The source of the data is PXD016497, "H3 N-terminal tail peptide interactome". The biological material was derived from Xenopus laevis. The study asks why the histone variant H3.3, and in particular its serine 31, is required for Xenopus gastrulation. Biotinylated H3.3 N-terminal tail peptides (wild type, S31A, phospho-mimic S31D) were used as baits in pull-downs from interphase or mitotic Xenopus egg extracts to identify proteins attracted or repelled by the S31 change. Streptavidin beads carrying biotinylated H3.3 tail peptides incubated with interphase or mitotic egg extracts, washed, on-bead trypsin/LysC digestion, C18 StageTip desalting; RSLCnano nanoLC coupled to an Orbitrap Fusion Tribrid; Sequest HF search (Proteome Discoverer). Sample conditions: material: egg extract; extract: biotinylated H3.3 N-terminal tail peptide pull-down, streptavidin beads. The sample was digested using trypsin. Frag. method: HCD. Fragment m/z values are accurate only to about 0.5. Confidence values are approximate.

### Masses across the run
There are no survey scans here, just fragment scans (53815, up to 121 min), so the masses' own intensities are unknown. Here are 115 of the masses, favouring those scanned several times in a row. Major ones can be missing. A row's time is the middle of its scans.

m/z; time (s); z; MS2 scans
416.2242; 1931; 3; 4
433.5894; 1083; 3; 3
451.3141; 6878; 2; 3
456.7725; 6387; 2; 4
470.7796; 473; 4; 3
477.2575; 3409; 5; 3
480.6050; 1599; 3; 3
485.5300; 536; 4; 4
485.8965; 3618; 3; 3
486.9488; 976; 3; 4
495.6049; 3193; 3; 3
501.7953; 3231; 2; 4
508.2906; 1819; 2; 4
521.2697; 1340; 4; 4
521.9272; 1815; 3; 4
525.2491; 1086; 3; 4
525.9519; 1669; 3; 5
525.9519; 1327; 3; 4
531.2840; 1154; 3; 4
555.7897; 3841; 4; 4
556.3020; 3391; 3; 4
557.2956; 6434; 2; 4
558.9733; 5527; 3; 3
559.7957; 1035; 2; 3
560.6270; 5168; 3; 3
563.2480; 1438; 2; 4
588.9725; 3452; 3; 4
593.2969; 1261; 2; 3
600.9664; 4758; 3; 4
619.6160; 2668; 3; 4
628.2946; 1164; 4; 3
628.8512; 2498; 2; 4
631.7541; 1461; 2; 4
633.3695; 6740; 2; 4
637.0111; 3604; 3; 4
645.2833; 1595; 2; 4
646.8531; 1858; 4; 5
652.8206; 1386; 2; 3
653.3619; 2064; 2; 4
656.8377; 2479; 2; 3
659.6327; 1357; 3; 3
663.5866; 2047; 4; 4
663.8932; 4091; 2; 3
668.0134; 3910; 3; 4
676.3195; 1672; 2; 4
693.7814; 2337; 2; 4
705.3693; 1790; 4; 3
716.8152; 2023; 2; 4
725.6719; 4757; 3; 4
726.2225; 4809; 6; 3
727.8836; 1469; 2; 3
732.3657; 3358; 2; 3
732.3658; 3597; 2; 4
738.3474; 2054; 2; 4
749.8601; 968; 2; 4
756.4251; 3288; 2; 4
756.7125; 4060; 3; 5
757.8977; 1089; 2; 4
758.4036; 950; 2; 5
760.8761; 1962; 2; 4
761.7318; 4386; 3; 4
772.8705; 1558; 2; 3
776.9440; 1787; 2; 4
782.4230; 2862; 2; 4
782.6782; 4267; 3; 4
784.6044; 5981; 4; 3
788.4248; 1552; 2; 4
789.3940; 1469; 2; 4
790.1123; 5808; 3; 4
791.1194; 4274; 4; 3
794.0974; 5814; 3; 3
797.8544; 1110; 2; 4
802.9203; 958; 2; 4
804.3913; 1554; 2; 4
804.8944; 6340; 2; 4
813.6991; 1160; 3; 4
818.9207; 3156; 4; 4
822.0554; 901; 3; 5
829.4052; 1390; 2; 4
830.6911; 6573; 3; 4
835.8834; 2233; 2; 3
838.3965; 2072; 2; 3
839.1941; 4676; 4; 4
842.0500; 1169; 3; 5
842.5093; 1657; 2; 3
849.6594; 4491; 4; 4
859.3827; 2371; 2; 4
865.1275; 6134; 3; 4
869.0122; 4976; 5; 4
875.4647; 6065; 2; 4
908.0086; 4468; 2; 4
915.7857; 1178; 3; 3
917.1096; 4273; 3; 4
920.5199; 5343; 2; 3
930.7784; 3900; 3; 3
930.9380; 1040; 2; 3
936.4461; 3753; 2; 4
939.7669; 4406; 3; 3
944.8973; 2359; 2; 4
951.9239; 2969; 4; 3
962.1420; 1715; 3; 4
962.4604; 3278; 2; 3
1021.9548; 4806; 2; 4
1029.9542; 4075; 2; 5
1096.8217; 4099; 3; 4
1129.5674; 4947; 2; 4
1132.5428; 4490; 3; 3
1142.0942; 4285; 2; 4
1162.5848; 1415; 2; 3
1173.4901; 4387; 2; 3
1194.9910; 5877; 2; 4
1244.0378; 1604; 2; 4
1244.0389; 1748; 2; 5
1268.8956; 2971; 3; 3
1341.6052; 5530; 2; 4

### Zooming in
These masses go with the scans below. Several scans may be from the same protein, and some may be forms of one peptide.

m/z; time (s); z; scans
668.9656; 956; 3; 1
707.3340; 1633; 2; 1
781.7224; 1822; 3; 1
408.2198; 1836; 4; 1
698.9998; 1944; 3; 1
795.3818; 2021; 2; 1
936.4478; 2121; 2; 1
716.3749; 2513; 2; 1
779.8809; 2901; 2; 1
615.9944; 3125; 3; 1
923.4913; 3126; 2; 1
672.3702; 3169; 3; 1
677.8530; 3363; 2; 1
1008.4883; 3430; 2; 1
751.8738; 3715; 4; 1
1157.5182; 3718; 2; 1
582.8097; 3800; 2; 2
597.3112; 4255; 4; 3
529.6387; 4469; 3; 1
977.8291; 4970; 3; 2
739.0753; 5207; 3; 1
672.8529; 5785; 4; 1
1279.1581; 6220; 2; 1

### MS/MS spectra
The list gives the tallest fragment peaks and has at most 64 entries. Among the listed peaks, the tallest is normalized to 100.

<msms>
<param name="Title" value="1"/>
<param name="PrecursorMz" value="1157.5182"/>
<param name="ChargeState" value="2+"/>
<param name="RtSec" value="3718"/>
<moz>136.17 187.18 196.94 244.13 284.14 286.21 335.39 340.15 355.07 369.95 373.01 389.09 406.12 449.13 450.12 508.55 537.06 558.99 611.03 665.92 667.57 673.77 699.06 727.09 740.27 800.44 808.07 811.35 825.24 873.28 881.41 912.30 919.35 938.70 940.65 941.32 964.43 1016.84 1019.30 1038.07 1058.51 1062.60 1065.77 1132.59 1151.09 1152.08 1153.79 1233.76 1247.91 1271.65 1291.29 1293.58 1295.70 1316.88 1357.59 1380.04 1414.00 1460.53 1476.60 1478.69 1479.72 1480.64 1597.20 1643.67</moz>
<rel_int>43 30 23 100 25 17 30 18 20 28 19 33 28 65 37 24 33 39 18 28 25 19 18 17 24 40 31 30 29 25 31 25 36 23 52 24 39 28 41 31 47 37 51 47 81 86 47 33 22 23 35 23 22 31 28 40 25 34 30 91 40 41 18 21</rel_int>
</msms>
Leading candidate: unknown

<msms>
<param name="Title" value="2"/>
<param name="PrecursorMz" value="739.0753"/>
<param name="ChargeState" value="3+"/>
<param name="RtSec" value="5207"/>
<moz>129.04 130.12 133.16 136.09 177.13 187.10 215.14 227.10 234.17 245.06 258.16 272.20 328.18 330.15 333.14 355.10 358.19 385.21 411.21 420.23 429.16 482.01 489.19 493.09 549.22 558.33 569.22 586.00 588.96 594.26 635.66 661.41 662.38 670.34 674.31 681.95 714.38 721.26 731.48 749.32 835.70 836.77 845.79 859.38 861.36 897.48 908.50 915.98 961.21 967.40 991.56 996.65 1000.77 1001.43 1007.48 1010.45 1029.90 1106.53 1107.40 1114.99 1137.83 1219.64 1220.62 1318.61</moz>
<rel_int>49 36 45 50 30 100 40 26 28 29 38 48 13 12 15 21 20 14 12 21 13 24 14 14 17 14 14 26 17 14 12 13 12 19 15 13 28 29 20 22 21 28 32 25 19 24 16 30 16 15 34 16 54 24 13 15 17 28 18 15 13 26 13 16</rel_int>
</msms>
Leading candidate: TLGIGTPEKVLDELSLESVSK (prob. 99%)
Assigned peaks: y(1)-H2O at 129.04; a(2) at 187.10; b(2) at 215.14; y(2) at 234.17; b(3) at 272.20; y(3) at 333.14; b(4) at 385.21; y(4) at 420.23; y(5) at 549.22; y(15)³⁺ at 558.33; y(6) at 662.38; y(7) at 749.32; b(9) at 897.48; y(17)²⁺ at 915.98; y(9) at 991.56; b(10) at 996.65; y(19)²⁺ at 1000.77; y(10) at 1106.53; y(10)+i at 1107.40; y(11) at 1219.64; y(11)+i at 1220.62; y(12) at 1318.61

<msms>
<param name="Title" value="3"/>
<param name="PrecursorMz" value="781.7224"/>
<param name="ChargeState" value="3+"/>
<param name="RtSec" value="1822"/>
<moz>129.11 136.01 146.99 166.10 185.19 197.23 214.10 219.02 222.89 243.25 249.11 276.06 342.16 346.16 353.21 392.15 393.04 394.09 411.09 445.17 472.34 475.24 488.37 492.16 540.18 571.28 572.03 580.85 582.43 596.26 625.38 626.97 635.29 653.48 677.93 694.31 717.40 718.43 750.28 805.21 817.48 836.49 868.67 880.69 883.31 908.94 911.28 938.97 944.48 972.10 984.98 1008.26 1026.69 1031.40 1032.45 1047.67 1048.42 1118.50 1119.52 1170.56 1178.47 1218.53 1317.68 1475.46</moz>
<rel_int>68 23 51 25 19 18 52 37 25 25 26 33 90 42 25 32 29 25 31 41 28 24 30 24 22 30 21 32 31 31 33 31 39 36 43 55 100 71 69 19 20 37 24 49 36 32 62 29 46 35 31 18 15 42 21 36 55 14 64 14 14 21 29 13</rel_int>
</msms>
Leading candidate: VNQIQAVNSNDQSGTGFHGLQK as its M+1 isotope (prob. 90%)
Assigned peaks: y(1)-H2O at 129.11; y(1) at 146.99; b(2) at 214.10; b(3) at 342.16; y(4) at 445.17; y(11)-H2O²⁺ at 571.28; y(5) at 582.43; y(17)²⁺ or b(17)²⁺ at 880.69; y(9) at 944.48; y(10) at 1031.40; y(10)+i at 1032.45

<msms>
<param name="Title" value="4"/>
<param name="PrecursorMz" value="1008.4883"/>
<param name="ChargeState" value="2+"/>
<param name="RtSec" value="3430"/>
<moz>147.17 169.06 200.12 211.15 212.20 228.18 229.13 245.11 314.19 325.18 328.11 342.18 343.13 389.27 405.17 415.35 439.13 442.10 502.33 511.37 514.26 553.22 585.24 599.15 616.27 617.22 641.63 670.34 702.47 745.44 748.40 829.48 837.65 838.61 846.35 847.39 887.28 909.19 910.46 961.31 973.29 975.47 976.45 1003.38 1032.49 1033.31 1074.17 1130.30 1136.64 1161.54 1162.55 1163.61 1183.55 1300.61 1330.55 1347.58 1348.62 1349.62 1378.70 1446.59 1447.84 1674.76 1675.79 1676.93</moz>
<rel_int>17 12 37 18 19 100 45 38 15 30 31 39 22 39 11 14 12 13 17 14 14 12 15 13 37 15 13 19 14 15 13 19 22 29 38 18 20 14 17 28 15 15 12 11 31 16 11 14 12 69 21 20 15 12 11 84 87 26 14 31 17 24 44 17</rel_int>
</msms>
Leading candidate: NLNPMVSVEADTENINQK (prob. 99%)
Assigned peaks: y(1) at 147.17; a(2) at 200.12; b(2)-NH3 at 211.15; b(2) at 228.18; a(3) at 314.19; b(3)-NH3 at 325.18; b(3) at 342.18; y(3) at 389.27; b(4) at 439.13; y(4) at 502.33; b(5)-NH3 at 553.22; y(5) at 616.27; y(5)+i at 617.22; y(6) at 745.44; y(7) at 846.35; y(7)+i at 847.39; y(8) at 961.31; y(9) at 1032.49; y(9)+i at 1033.31; y(10) at 1161.54; y(10)+i at 1162.55; y(12)-NH3 at 1330.55; y(12) at 1347.58; y(12)+i at 1348.62; y(13) at 1446.59; y(15) at 1674.76

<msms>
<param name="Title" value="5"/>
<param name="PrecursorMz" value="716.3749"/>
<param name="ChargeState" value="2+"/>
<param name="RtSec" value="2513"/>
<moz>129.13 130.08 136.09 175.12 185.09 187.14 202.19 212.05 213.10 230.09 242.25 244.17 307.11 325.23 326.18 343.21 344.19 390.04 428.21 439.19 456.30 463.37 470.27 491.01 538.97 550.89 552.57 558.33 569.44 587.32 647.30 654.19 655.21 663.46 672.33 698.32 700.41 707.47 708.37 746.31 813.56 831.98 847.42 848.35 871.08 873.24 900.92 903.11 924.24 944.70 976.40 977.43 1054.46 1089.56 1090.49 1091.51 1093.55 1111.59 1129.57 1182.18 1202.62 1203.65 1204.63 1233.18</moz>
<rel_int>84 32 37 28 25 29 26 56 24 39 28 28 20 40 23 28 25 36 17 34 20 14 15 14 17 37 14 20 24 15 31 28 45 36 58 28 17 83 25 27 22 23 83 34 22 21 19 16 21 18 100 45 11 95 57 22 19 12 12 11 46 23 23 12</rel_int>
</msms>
Leading candidate: QTIIETVEQSQR (prob. 99%)
Assigned peaks: y(1) at 175.12; a(2) at 202.19; b(2)-H2O at 212.05; b(2) at 230.09; b(3)-H2O at 325.23; b(3) at 343.21; y(3) at 390.04; a(4) at 428.21; b(4)-NH3 at 439.19; b(4) at 456.30; y(5) at 647.30; precursor-H2O²⁺ at 707.47; y(6) at 746.31; y(7) at 847.42; y(7)+i at 848.35; y(8) at 976.40; y(8)+i at 977.43; y(9) at 1089.56; y(9)+i at 1090.49; b(10)-H2O at 1111.59; b(10) at 1129.57; y(10) at 1202.62; y(10)+i at 1203.65

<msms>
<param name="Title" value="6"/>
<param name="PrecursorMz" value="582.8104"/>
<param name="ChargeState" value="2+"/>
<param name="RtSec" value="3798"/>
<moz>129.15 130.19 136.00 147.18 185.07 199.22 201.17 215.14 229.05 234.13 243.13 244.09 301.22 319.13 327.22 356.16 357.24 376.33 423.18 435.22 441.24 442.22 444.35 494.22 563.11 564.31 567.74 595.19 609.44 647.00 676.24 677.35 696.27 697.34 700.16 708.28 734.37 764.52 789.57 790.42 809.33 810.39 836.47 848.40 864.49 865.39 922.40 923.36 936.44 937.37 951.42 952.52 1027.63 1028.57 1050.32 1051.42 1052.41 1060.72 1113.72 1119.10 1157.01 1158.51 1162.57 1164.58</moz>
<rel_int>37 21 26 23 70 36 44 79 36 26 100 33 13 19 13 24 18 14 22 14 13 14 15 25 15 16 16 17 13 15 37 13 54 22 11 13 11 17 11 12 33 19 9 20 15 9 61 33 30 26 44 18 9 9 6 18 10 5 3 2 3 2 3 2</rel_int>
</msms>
Leading candidate: LELISDAFEK (prob. 99%)
Assigned peaks: y(1)-H2O at 129.15; y(1) at 147.18; a(2) at 215.14; b(2) at 243.13; b(3) at 356.16; y(3) at 423.18; a(4) at 441.24; y(4) at 494.22; y(6) at 696.27; y(6)+i at 697.34; y(7) at 809.33; y(7)+i at 810.39; y(8) at 922.40; y(8)+i at 923.36; y(9) at 1051.42; y(9)+i at 1052.41

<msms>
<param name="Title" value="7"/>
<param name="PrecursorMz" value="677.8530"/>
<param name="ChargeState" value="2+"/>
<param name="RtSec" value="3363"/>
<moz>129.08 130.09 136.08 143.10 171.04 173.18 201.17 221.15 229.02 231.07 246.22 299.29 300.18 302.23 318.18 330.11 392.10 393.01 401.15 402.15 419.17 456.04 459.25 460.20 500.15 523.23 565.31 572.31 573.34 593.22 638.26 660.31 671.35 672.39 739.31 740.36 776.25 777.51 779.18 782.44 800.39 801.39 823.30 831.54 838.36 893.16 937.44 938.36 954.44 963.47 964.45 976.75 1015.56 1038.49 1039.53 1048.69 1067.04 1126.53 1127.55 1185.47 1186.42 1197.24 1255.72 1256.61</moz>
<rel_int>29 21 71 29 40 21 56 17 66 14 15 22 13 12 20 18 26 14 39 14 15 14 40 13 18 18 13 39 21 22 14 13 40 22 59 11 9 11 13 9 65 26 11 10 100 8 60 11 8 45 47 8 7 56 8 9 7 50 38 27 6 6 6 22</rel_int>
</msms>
Leading candidate: VEYYEVLGVQR (prob. 99%)
Assigned peaks: Imm-Y at 136.08; a(2) at 201.17; b(2) at 229.02; b(3) at 392.10; y(7)²⁺ at 401.15; y(3) at 402.15; y(4) at 459.25; y(4)+i at 460.20; y(5) at 572.31; y(6) at 671.35; y(6)+i at 672.39; y(7) at 800.39; y(7)+i at 801.39; y(8) at 963.47; y(9) at 1126.53; y(9)+i at 1127.55; y(10) at 1255.72

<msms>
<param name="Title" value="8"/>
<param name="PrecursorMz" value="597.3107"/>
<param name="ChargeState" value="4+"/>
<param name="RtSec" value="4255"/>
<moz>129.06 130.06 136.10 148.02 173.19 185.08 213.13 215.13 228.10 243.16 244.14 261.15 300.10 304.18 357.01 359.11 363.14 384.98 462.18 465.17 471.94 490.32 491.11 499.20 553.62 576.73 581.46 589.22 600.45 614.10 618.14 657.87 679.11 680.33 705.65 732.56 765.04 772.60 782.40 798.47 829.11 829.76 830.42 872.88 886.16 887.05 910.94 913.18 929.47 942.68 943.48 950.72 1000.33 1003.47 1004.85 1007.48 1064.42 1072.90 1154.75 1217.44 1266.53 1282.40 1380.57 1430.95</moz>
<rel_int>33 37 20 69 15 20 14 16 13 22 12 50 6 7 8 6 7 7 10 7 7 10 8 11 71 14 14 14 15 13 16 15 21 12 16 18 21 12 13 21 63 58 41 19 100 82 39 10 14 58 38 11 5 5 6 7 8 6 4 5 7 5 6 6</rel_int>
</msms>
Leading candidate: KVYVKPDM[Oxidation]HLEGEDLLLEIE (prob. 90%)
Assigned peaks: y(1)-H2O at 130.06; Imm-Y at 136.10; y(1) at 148.02; b(2) at 228.10; y(2)-H2O at 243.16; y(2) at 261.15; a(3) at 363.14; a(4) at 462.18; b(12)³⁺ at 471.94; b(4) at 490.32; b(14)³⁺ at 553.62; b(5)-H2O at 600.45; b(10)²⁺ at 614.10; b(5) at 618.14; b(11)²⁺ at 679.11; y(12)²⁺ at 705.65; b(14)²⁺ at 829.11; b(7) at 830.42; b(15)²⁺ at 886.16; b(16)²⁺ at 942.68

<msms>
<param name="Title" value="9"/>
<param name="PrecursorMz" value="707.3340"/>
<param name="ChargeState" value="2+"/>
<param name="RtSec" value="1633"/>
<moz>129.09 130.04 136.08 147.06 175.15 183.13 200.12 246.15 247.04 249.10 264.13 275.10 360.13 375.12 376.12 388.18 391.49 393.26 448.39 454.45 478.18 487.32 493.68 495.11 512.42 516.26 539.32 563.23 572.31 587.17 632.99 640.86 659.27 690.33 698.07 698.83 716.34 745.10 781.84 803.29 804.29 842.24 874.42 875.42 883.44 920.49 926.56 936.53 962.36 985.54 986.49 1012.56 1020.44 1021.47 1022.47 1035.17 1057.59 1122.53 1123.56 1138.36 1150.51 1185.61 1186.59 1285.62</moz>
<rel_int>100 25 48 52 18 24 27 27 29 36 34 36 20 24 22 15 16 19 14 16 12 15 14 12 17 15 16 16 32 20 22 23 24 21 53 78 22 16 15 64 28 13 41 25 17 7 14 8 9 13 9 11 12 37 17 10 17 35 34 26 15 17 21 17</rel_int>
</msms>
Leading candidate: QYTFASGSPDNVK (prob. 99%)
Assigned peaks: y(1)-H2O at 129.09; Imm-Y at 136.08; y(1) at 147.06; y(2) at 246.15; a(2) at 264.13; b(2)-NH3 at 275.10; y(3) at 360.13; b(3)-H2O at 375.12; b(3) or y(8)-H2O²⁺ at 393.26; y(5) at 572.31; y(6) at 659.27; precursor-H2O²⁺ at 698.07; y(7) at 716.34; y(8) at 803.29; y(8)+i at 804.29; b(8) at 842.24; y(9) at 874.42; y(9)+i at 875.42; y(10) at 1021.47; y(10)+i at 1022.47; y(11) at 1122.53; b(11)-H2O at 1150.51; y(12) at 1285.62

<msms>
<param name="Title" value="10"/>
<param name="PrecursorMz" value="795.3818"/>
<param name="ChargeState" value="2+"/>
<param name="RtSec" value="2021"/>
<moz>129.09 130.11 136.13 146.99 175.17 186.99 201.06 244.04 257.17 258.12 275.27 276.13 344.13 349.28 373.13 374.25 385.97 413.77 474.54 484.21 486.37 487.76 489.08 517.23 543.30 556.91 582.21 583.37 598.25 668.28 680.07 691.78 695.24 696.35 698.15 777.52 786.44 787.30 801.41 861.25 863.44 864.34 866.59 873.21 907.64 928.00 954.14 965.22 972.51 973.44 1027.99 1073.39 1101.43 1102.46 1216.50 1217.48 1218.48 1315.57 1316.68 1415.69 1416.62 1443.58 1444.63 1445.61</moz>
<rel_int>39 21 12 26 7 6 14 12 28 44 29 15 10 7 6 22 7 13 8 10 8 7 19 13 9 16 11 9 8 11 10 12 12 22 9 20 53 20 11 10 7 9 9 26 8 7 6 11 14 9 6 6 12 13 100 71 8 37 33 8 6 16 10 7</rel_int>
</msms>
Leading candidate: [Acetyl]-SQREWGSVEDVQK (prob. 99%)
Assigned peaks: y(1)-H2O at 129.09; y(1) at 146.99; y(2)-H2O at 257.17; b(2) at 258.12; y(2) at 275.27; y(3) at 374.25; a(3) at 385.97; y(4) at 489.08; b(4) at 543.30; precursor-H2O²⁺ at 786.44; y(8) at 861.25; b(7) at 873.21; b(8) at 972.51; b(8)+i at 973.44; a(9) at 1073.39; b(9) at 1101.43; b(10) at 1216.50; b(10)+i at 1217.48; b(11) at 1315.57; b(11)+i at 1316.68; a(12) at 1415.69; b(12) at 1443.58; b(12)+i at 1444.63

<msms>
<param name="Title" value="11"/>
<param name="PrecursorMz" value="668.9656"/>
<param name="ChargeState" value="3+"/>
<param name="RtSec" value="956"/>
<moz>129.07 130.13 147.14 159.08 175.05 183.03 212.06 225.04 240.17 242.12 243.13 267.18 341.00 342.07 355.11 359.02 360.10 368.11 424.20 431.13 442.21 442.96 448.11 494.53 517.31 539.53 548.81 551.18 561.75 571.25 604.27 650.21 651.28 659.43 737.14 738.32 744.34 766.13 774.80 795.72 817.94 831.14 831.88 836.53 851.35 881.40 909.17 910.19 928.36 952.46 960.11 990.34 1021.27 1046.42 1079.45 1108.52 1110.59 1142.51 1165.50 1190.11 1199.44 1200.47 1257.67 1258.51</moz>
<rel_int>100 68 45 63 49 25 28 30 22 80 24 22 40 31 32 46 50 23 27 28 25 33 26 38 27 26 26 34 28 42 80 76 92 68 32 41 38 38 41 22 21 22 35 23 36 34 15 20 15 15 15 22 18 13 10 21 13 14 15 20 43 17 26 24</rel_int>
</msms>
Leading candidate: no confident match

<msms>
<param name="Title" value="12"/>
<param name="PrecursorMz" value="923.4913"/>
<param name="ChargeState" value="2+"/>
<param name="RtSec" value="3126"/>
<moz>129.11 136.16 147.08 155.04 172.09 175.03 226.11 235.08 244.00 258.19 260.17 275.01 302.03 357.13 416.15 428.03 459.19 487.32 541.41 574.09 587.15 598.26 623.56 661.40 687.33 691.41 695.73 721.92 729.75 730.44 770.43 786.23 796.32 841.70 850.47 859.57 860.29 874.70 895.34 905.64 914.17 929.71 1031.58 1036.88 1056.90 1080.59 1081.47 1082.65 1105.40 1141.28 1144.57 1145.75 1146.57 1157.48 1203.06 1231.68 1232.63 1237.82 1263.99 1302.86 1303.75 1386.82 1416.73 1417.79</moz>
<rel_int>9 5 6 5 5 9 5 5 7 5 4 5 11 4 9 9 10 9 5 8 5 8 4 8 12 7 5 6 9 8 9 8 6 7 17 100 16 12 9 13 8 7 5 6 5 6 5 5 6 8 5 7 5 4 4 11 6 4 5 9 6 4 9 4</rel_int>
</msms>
Leading candidate: GAPGFNASTDAAVLDKAIK (prob. 99%)
Assigned peaks: b(2) or y(1)-H2O at 129.11; y(1) at 147.08; b(3) at 226.11; y(2) at 260.17; y(4) at 459.19; y(5) at 574.09; a(7) at 587.15; b(7)-NH3 at 598.26; y(6) at 687.33; b(9)-NH3 or y(7) at 786.23; b(18)²⁺ or y(17)-H2O²⁺ at 850.47; y(17)²⁺ at 859.57; y(18)²⁺ at 895.34; b(13)-H2O at 1141.28; y(11) at 1144.57; y(12) at 1231.68; y(12)+i at 1232.63; y(13) at 1302.86; y(13)+i at 1303.75; y(14) at 1416.73; y(14)+i at 1417.79

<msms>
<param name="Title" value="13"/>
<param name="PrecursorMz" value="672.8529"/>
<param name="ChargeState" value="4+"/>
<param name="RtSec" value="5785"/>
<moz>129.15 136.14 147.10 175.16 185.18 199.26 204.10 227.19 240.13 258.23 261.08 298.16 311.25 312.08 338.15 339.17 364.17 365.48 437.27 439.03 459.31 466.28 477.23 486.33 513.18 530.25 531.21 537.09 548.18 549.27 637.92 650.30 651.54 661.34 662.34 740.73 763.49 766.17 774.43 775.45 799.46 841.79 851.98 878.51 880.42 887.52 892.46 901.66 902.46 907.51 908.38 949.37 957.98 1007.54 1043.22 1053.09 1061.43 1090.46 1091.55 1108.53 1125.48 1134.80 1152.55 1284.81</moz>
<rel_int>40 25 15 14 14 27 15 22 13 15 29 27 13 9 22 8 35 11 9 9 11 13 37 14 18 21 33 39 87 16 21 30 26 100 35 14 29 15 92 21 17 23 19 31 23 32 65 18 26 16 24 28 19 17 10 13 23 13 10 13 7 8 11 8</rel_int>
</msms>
Leading candidate: SLHQAILDETKGDYETILIALCGGK (prob. 99%)
Assigned peaks: y(1)-H2O at 129.15; Imm-Y at 136.14; y(1) at 147.10; y(2) at 204.10; y(3) at 261.08; b(3) at 338.15; y(4) at 364.17; y(5)-H2O at 459.31; b(4) at 466.28; y(5) at 477.23; y(6)-H2O at 530.25; y(6)-NH3 at 531.21; y(6) at 548.18; y(6)+i at 549.27; b(6) at 650.30; y(7) at 661.34; y(7)+i at 662.34; b(7) at 763.49; y(8) at 774.43; y(8)+i at 775.45; y(16)²⁺ or b(15)-H2O²⁺ at 841.79; b(8) at 878.51; y(9) at 887.52; b(16)-H2O²⁺ at 892.46; b(16)²⁺ at 901.66; b(17)²⁺ at 957.98; b(9) at 1007.54; b(10)-H2O at 1090.46; b(10) at 1108.53

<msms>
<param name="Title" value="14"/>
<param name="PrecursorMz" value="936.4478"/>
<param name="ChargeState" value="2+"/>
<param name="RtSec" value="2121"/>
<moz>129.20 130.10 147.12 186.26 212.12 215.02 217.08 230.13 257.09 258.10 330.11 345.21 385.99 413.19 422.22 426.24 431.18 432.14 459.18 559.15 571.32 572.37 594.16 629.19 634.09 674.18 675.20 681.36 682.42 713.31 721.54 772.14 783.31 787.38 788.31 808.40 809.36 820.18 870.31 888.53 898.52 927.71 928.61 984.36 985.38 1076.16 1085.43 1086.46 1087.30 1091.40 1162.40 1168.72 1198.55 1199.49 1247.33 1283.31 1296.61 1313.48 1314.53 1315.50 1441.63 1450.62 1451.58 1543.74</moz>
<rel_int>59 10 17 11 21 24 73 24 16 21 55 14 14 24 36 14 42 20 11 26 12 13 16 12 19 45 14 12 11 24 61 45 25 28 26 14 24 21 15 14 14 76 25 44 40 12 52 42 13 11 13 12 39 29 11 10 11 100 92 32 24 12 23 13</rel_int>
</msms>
Leading candidate: SELTKDLTSDTSGDFQK (prob. 99%)
Assigned peaks: y(1) at 147.12; b(2) at 217.08; y(2)-H2O at 257.09; y(2)-NH3 at 258.10; b(3) at 330.11; b(4)-H2O at 413.19; y(3) at 422.22; b(4) at 431.18; b(5) at 559.15; y(5) at 594.16; b(6) at 674.18; b(6)+i at 675.20; y(6) at 681.36; y(13)²⁺ at 721.54; y(14)²⁺ at 772.14; b(7) at 787.38; b(8) at 888.53; precursor-H2O²⁺ at 927.71; y(9) at 984.36; y(10) at 1085.43; y(10)+i at 1086.46; y(11) at 1198.55; y(11)+i at 1199.49; y(12)-NH3 at 1296.61; y(12) at 1313.48; y(12)+i at 1314.53; y(13) at 1441.63; b(14) at 1450.62

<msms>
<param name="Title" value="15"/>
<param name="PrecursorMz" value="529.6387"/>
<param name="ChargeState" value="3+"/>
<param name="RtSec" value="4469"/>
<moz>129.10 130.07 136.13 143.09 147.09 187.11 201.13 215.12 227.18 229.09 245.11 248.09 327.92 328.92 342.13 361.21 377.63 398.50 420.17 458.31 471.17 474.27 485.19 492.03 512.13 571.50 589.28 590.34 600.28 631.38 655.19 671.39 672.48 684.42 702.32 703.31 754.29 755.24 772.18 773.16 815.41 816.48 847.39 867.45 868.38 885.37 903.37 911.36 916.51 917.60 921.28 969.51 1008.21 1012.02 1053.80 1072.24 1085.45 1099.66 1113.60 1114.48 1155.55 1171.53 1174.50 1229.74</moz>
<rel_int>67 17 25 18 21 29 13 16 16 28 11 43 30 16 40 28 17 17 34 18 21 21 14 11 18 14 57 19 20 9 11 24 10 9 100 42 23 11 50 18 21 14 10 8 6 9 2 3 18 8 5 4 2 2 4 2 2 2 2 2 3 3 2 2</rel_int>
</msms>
Leading candidate: AKGVDEATIIDILTK (prob. 98%)
Assigned peaks: b(3)²⁺ or y(1)-H2O at 129.10; y(1) at 147.09; a(3) at 229.09; y(2) at 248.09; y(3) at 361.21; b(8)-H2O²⁺ at 377.63; b(5) at 471.17; y(4) at 474.27; y(9)-H2O²⁺ at 485.19; y(5) at 589.28; y(5)+i at 590.34; b(6) at 600.28; b(7) at 671.39; b(7)+i at 672.48; y(6)-H2O at 684.42; y(6) at 702.32; y(6)+i at 703.31; b(8)-H2O at 754.29; b(8)-H2O+i at 755.24; b(8) at 772.18; b(8)+i at 773.16; y(7) at 815.41; y(7)+i at 816.48; b(9)-H2O at 867.45; b(9) at 885.37; y(8) at 916.51; y(8)+i at 917.60; y(9)-H2O at 969.51; y(10)-NH3 at 1099.66; b(11) at 1113.60; b(11)+i at 1114.48

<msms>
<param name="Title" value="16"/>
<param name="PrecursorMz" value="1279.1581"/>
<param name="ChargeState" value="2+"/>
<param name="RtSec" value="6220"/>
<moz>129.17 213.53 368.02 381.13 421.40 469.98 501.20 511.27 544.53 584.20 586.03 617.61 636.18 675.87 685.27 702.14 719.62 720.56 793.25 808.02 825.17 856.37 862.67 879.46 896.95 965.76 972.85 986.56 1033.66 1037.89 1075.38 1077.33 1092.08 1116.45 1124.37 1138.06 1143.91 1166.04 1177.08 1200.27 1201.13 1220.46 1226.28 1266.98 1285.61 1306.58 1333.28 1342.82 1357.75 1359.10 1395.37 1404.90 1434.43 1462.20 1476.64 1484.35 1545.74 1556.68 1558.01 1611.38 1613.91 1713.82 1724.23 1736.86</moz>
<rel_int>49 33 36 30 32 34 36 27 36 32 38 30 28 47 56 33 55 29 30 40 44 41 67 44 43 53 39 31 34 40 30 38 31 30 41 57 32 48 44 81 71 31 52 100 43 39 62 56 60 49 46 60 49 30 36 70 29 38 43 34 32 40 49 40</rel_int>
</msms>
Leading candidate: not identified

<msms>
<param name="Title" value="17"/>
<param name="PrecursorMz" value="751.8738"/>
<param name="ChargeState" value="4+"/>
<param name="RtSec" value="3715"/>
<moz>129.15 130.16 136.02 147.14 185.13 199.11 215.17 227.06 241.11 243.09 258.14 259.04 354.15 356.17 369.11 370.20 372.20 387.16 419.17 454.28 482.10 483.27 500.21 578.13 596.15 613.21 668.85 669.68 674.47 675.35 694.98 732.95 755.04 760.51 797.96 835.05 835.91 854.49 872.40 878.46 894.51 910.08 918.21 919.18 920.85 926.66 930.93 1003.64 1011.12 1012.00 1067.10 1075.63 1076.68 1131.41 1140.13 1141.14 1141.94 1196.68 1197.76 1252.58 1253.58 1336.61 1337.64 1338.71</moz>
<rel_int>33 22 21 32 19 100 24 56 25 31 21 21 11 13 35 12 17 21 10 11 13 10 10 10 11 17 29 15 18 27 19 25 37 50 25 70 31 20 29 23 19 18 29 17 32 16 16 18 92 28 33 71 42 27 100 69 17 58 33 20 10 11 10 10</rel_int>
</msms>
Leading candidate: LLEEQIEEGEEQLKAQNEESREFVK (prob. 99%)
Assigned peaks: y(1)-H2O at 129.15; y(1) at 147.14; a(2) at 199.11; b(2) at 227.06; b(3) at 356.17; b(5) at 613.21; y(17)³⁺ at 674.47; y(12)²⁺ at 732.95; y(19)³⁺ at 760.51; b(14)²⁺ at 835.05; y(7) at 894.51; y(15)²⁺ at 918.21; b(23)³⁺ or y(23)-H2O³⁺ at 920.85; y(17)²⁺ at 1011.12; y(18)²⁺ at 1075.63; y(19)²⁺ at 1140.13; y(20)²⁺ at 1196.68; y(11) at 1336.61; y(11)+i at 1337.64

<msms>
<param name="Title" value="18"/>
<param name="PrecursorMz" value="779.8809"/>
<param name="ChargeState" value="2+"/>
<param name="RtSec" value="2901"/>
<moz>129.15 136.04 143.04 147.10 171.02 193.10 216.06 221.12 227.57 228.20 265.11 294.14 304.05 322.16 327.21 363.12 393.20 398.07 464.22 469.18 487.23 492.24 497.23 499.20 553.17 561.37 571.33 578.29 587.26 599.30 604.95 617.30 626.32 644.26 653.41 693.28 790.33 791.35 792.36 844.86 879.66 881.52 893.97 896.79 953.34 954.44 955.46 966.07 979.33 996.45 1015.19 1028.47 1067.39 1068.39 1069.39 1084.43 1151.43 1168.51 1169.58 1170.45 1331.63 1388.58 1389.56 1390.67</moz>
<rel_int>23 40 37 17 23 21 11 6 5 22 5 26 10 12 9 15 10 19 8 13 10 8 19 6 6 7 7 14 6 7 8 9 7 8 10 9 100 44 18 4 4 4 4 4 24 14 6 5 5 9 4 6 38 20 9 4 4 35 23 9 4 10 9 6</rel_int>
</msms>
Leading candidate: unassigned

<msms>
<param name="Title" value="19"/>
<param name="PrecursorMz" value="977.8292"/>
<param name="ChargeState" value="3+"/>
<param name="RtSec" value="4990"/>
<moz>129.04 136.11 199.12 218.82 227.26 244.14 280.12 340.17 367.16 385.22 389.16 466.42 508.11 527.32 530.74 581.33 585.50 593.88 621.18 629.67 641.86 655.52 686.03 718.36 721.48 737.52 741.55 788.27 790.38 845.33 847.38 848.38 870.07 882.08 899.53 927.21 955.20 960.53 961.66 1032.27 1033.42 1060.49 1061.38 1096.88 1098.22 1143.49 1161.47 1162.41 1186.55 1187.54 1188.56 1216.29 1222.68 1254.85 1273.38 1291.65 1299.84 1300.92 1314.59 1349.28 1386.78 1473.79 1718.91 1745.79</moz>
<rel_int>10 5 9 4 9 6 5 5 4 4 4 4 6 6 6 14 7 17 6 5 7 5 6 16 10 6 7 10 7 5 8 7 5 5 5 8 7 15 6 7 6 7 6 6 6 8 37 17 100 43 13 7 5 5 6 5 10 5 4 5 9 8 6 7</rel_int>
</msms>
Leading candidate: unknown

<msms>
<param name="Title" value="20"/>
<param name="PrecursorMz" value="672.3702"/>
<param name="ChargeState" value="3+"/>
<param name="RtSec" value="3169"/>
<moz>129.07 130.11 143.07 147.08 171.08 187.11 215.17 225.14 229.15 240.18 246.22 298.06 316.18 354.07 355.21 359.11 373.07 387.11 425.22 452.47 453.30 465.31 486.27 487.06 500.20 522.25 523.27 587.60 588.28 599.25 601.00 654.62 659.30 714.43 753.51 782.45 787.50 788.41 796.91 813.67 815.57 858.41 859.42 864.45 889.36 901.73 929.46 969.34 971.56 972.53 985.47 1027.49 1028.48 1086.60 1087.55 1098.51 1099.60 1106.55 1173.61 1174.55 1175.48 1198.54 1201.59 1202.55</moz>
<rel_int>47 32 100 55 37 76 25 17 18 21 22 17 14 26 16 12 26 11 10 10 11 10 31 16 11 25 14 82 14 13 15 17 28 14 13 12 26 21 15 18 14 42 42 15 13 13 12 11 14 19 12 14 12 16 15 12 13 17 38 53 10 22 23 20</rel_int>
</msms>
Leading candidate: no reliable match

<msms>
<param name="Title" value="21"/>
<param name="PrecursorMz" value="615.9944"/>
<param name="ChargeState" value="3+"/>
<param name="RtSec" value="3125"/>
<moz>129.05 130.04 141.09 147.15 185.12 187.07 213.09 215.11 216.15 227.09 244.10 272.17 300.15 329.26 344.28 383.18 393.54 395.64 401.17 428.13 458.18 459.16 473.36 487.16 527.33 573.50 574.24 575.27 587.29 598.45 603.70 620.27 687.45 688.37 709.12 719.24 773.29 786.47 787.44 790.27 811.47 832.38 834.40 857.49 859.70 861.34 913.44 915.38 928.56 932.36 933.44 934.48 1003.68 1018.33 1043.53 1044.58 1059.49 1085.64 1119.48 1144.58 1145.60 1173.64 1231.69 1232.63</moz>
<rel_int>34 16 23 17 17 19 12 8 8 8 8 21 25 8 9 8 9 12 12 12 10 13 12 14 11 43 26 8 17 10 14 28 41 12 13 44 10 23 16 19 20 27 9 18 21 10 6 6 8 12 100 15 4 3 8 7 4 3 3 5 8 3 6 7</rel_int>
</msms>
The same neutral mass as scan 12, at another charge and at about the same time. Recurring here: that scan's y(1), y(4), y(5), y(6), y(11), y(12) and y(17)²⁺.
Leading candidate: GAPGFNASTDAAVLDKAIK (prob. 99%)
Assigned peaks: b(2) at 129.05; y(1) at 147.15; y(6)²⁺ at 344.28; y(4) at 459.16; y(5) at 574.24; y(5)+i at 575.27; a(7) at 587.29; y(6) at 687.45; y(6)+i at 688.37; y(14)²⁺ at 709.12; y(7) at 786.47; y(8) at 857.49; y(17)²⁺ at 859.70; y(9) at 928.56; y(10) at 1043.53; y(11) at 1144.58; y(12) at 1231.69

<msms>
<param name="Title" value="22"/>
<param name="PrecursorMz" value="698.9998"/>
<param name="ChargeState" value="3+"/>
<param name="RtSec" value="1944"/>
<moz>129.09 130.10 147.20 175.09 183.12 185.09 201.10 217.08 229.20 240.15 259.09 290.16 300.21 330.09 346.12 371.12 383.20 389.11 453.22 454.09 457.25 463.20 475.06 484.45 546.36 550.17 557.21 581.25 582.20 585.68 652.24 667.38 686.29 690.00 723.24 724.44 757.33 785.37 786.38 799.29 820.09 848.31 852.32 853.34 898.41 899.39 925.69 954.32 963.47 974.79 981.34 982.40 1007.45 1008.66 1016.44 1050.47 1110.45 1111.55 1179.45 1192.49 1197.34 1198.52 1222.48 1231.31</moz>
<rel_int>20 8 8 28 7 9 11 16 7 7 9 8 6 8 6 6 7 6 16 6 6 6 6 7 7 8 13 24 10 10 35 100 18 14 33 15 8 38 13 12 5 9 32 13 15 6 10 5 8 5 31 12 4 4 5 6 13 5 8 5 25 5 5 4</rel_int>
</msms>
Leading candidate: VEKEEAVISEEEAAQYDR (prob. 99%)
Assigned peaks: y(1) at 175.09; a(2) at 201.10; b(2) at 229.20; y(2) at 290.16; y(3) at 453.22; y(3)+i at 454.09; y(4) at 581.25; y(4)+i at 582.20; y(5) at 652.24; b(6) at 686.29; y(6) at 723.24; a(7) at 757.33; b(7) at 785.37; b(7)+i at 786.38; y(7) at 852.32; y(7)+i at 853.34; b(8) at 898.41; b(8)+i at 899.39; y(8) at 981.34; y(8)+i at 982.40; y(9) at 1110.45; y(9)+i at 1111.55; y(10)-H2O at 1179.45; y(10) at 1197.34; y(10)+i at 1198.52

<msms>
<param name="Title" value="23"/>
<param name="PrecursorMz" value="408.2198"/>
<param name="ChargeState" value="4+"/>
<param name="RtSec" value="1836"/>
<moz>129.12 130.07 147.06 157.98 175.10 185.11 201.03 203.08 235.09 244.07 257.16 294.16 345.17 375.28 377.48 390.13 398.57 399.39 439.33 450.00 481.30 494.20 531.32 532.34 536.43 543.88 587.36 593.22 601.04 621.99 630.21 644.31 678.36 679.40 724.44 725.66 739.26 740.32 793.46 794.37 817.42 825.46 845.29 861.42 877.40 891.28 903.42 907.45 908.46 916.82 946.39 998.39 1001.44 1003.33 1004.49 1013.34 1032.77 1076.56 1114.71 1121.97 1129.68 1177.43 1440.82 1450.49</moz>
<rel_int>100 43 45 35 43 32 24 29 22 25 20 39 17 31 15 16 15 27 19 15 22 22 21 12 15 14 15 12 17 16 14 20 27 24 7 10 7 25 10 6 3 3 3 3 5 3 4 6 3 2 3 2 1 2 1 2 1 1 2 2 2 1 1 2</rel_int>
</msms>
Leading candidate: none found

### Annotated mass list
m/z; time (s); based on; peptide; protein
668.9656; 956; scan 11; unknown; -
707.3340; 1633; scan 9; QYTFASGSPDNVK; plrg1.S
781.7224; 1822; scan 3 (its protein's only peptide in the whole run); VNQIQAVNSNDQSGTGFHGLQK as its M+1 isotope; Intersectin-2 isoform X1 (A0A8J1KUL6) (rests on one peptide)
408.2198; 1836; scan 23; unknown; -
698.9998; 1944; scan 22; VEKEEAVISEEEAAQYDR; sae1
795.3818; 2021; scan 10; [Acetyl]-SQREWGSVEDVQK; plrg1.S
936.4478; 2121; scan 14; SELTKDLTSDTSGDFQK; Annexin (A0A974DTL0)
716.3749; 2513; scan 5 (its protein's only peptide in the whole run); QTIIETVEQSQR; exoc3.L (rests on one peptide)
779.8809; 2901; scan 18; unknown; -
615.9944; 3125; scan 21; GAPGFNASTDAAVLDKAIK; Annexin (A0A974DTL0)
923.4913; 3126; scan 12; GAPGFNASTDAAVLDKAIK; Annexin (A0A974DTL0)
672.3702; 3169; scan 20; unknown; -
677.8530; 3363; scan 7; VEYYEVLGVQR; dnajb6.L
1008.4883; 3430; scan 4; NLNPMVSVEADTENINQK; sae1
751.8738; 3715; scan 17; LLEEQIEEGEEQLKAQNEESREFVK; PX domain-containing protein (A0A974BYJ3)
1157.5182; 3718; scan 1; unknown; -
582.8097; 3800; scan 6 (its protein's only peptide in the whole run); LELISDAFEK; Uncharacterized protein LOC414660 (A0A8J0PTJ8) (rests on one peptide)
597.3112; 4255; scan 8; KVYVKPDM[Oxidation]HLEGEDLLLEIE; Pyruvate carboxylase (A0A1L8GCZ4)
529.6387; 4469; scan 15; AKGVDEATIIDILTK; Annexin (A0A974DTL0)
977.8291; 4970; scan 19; unknown; -
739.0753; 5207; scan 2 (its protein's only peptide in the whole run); TLGIGTPEKVLDELSLESVSK; sirt2.S (rests on one peptide)
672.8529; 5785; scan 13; SLHQAILDETKGDYETILIALCGGK; Annexin (A0A974DTL0)
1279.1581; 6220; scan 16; unknown; -

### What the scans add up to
- Scans 4 and 22: 2 peptides of SUMO-activating enzyme subunit 1 (sae1, Q8JGT5). These scans cover residues 2-19 and 99-116 of its 344 residues.
- Scans 9 and 10: 2 peptides of Pleiotropic regulator 1 (plrg1.S, A0A1L8HLS8). These scans cover residues 2-14 and 387-399 of its 517 residues.
- Scans 12, 13, 14, 15 and 21: 4 peptides of Annexin (XELAEV_18010117mg, A0A974DTL0). These scans cover residues 30-63, 154-170 and 314-338 of its 338 residues.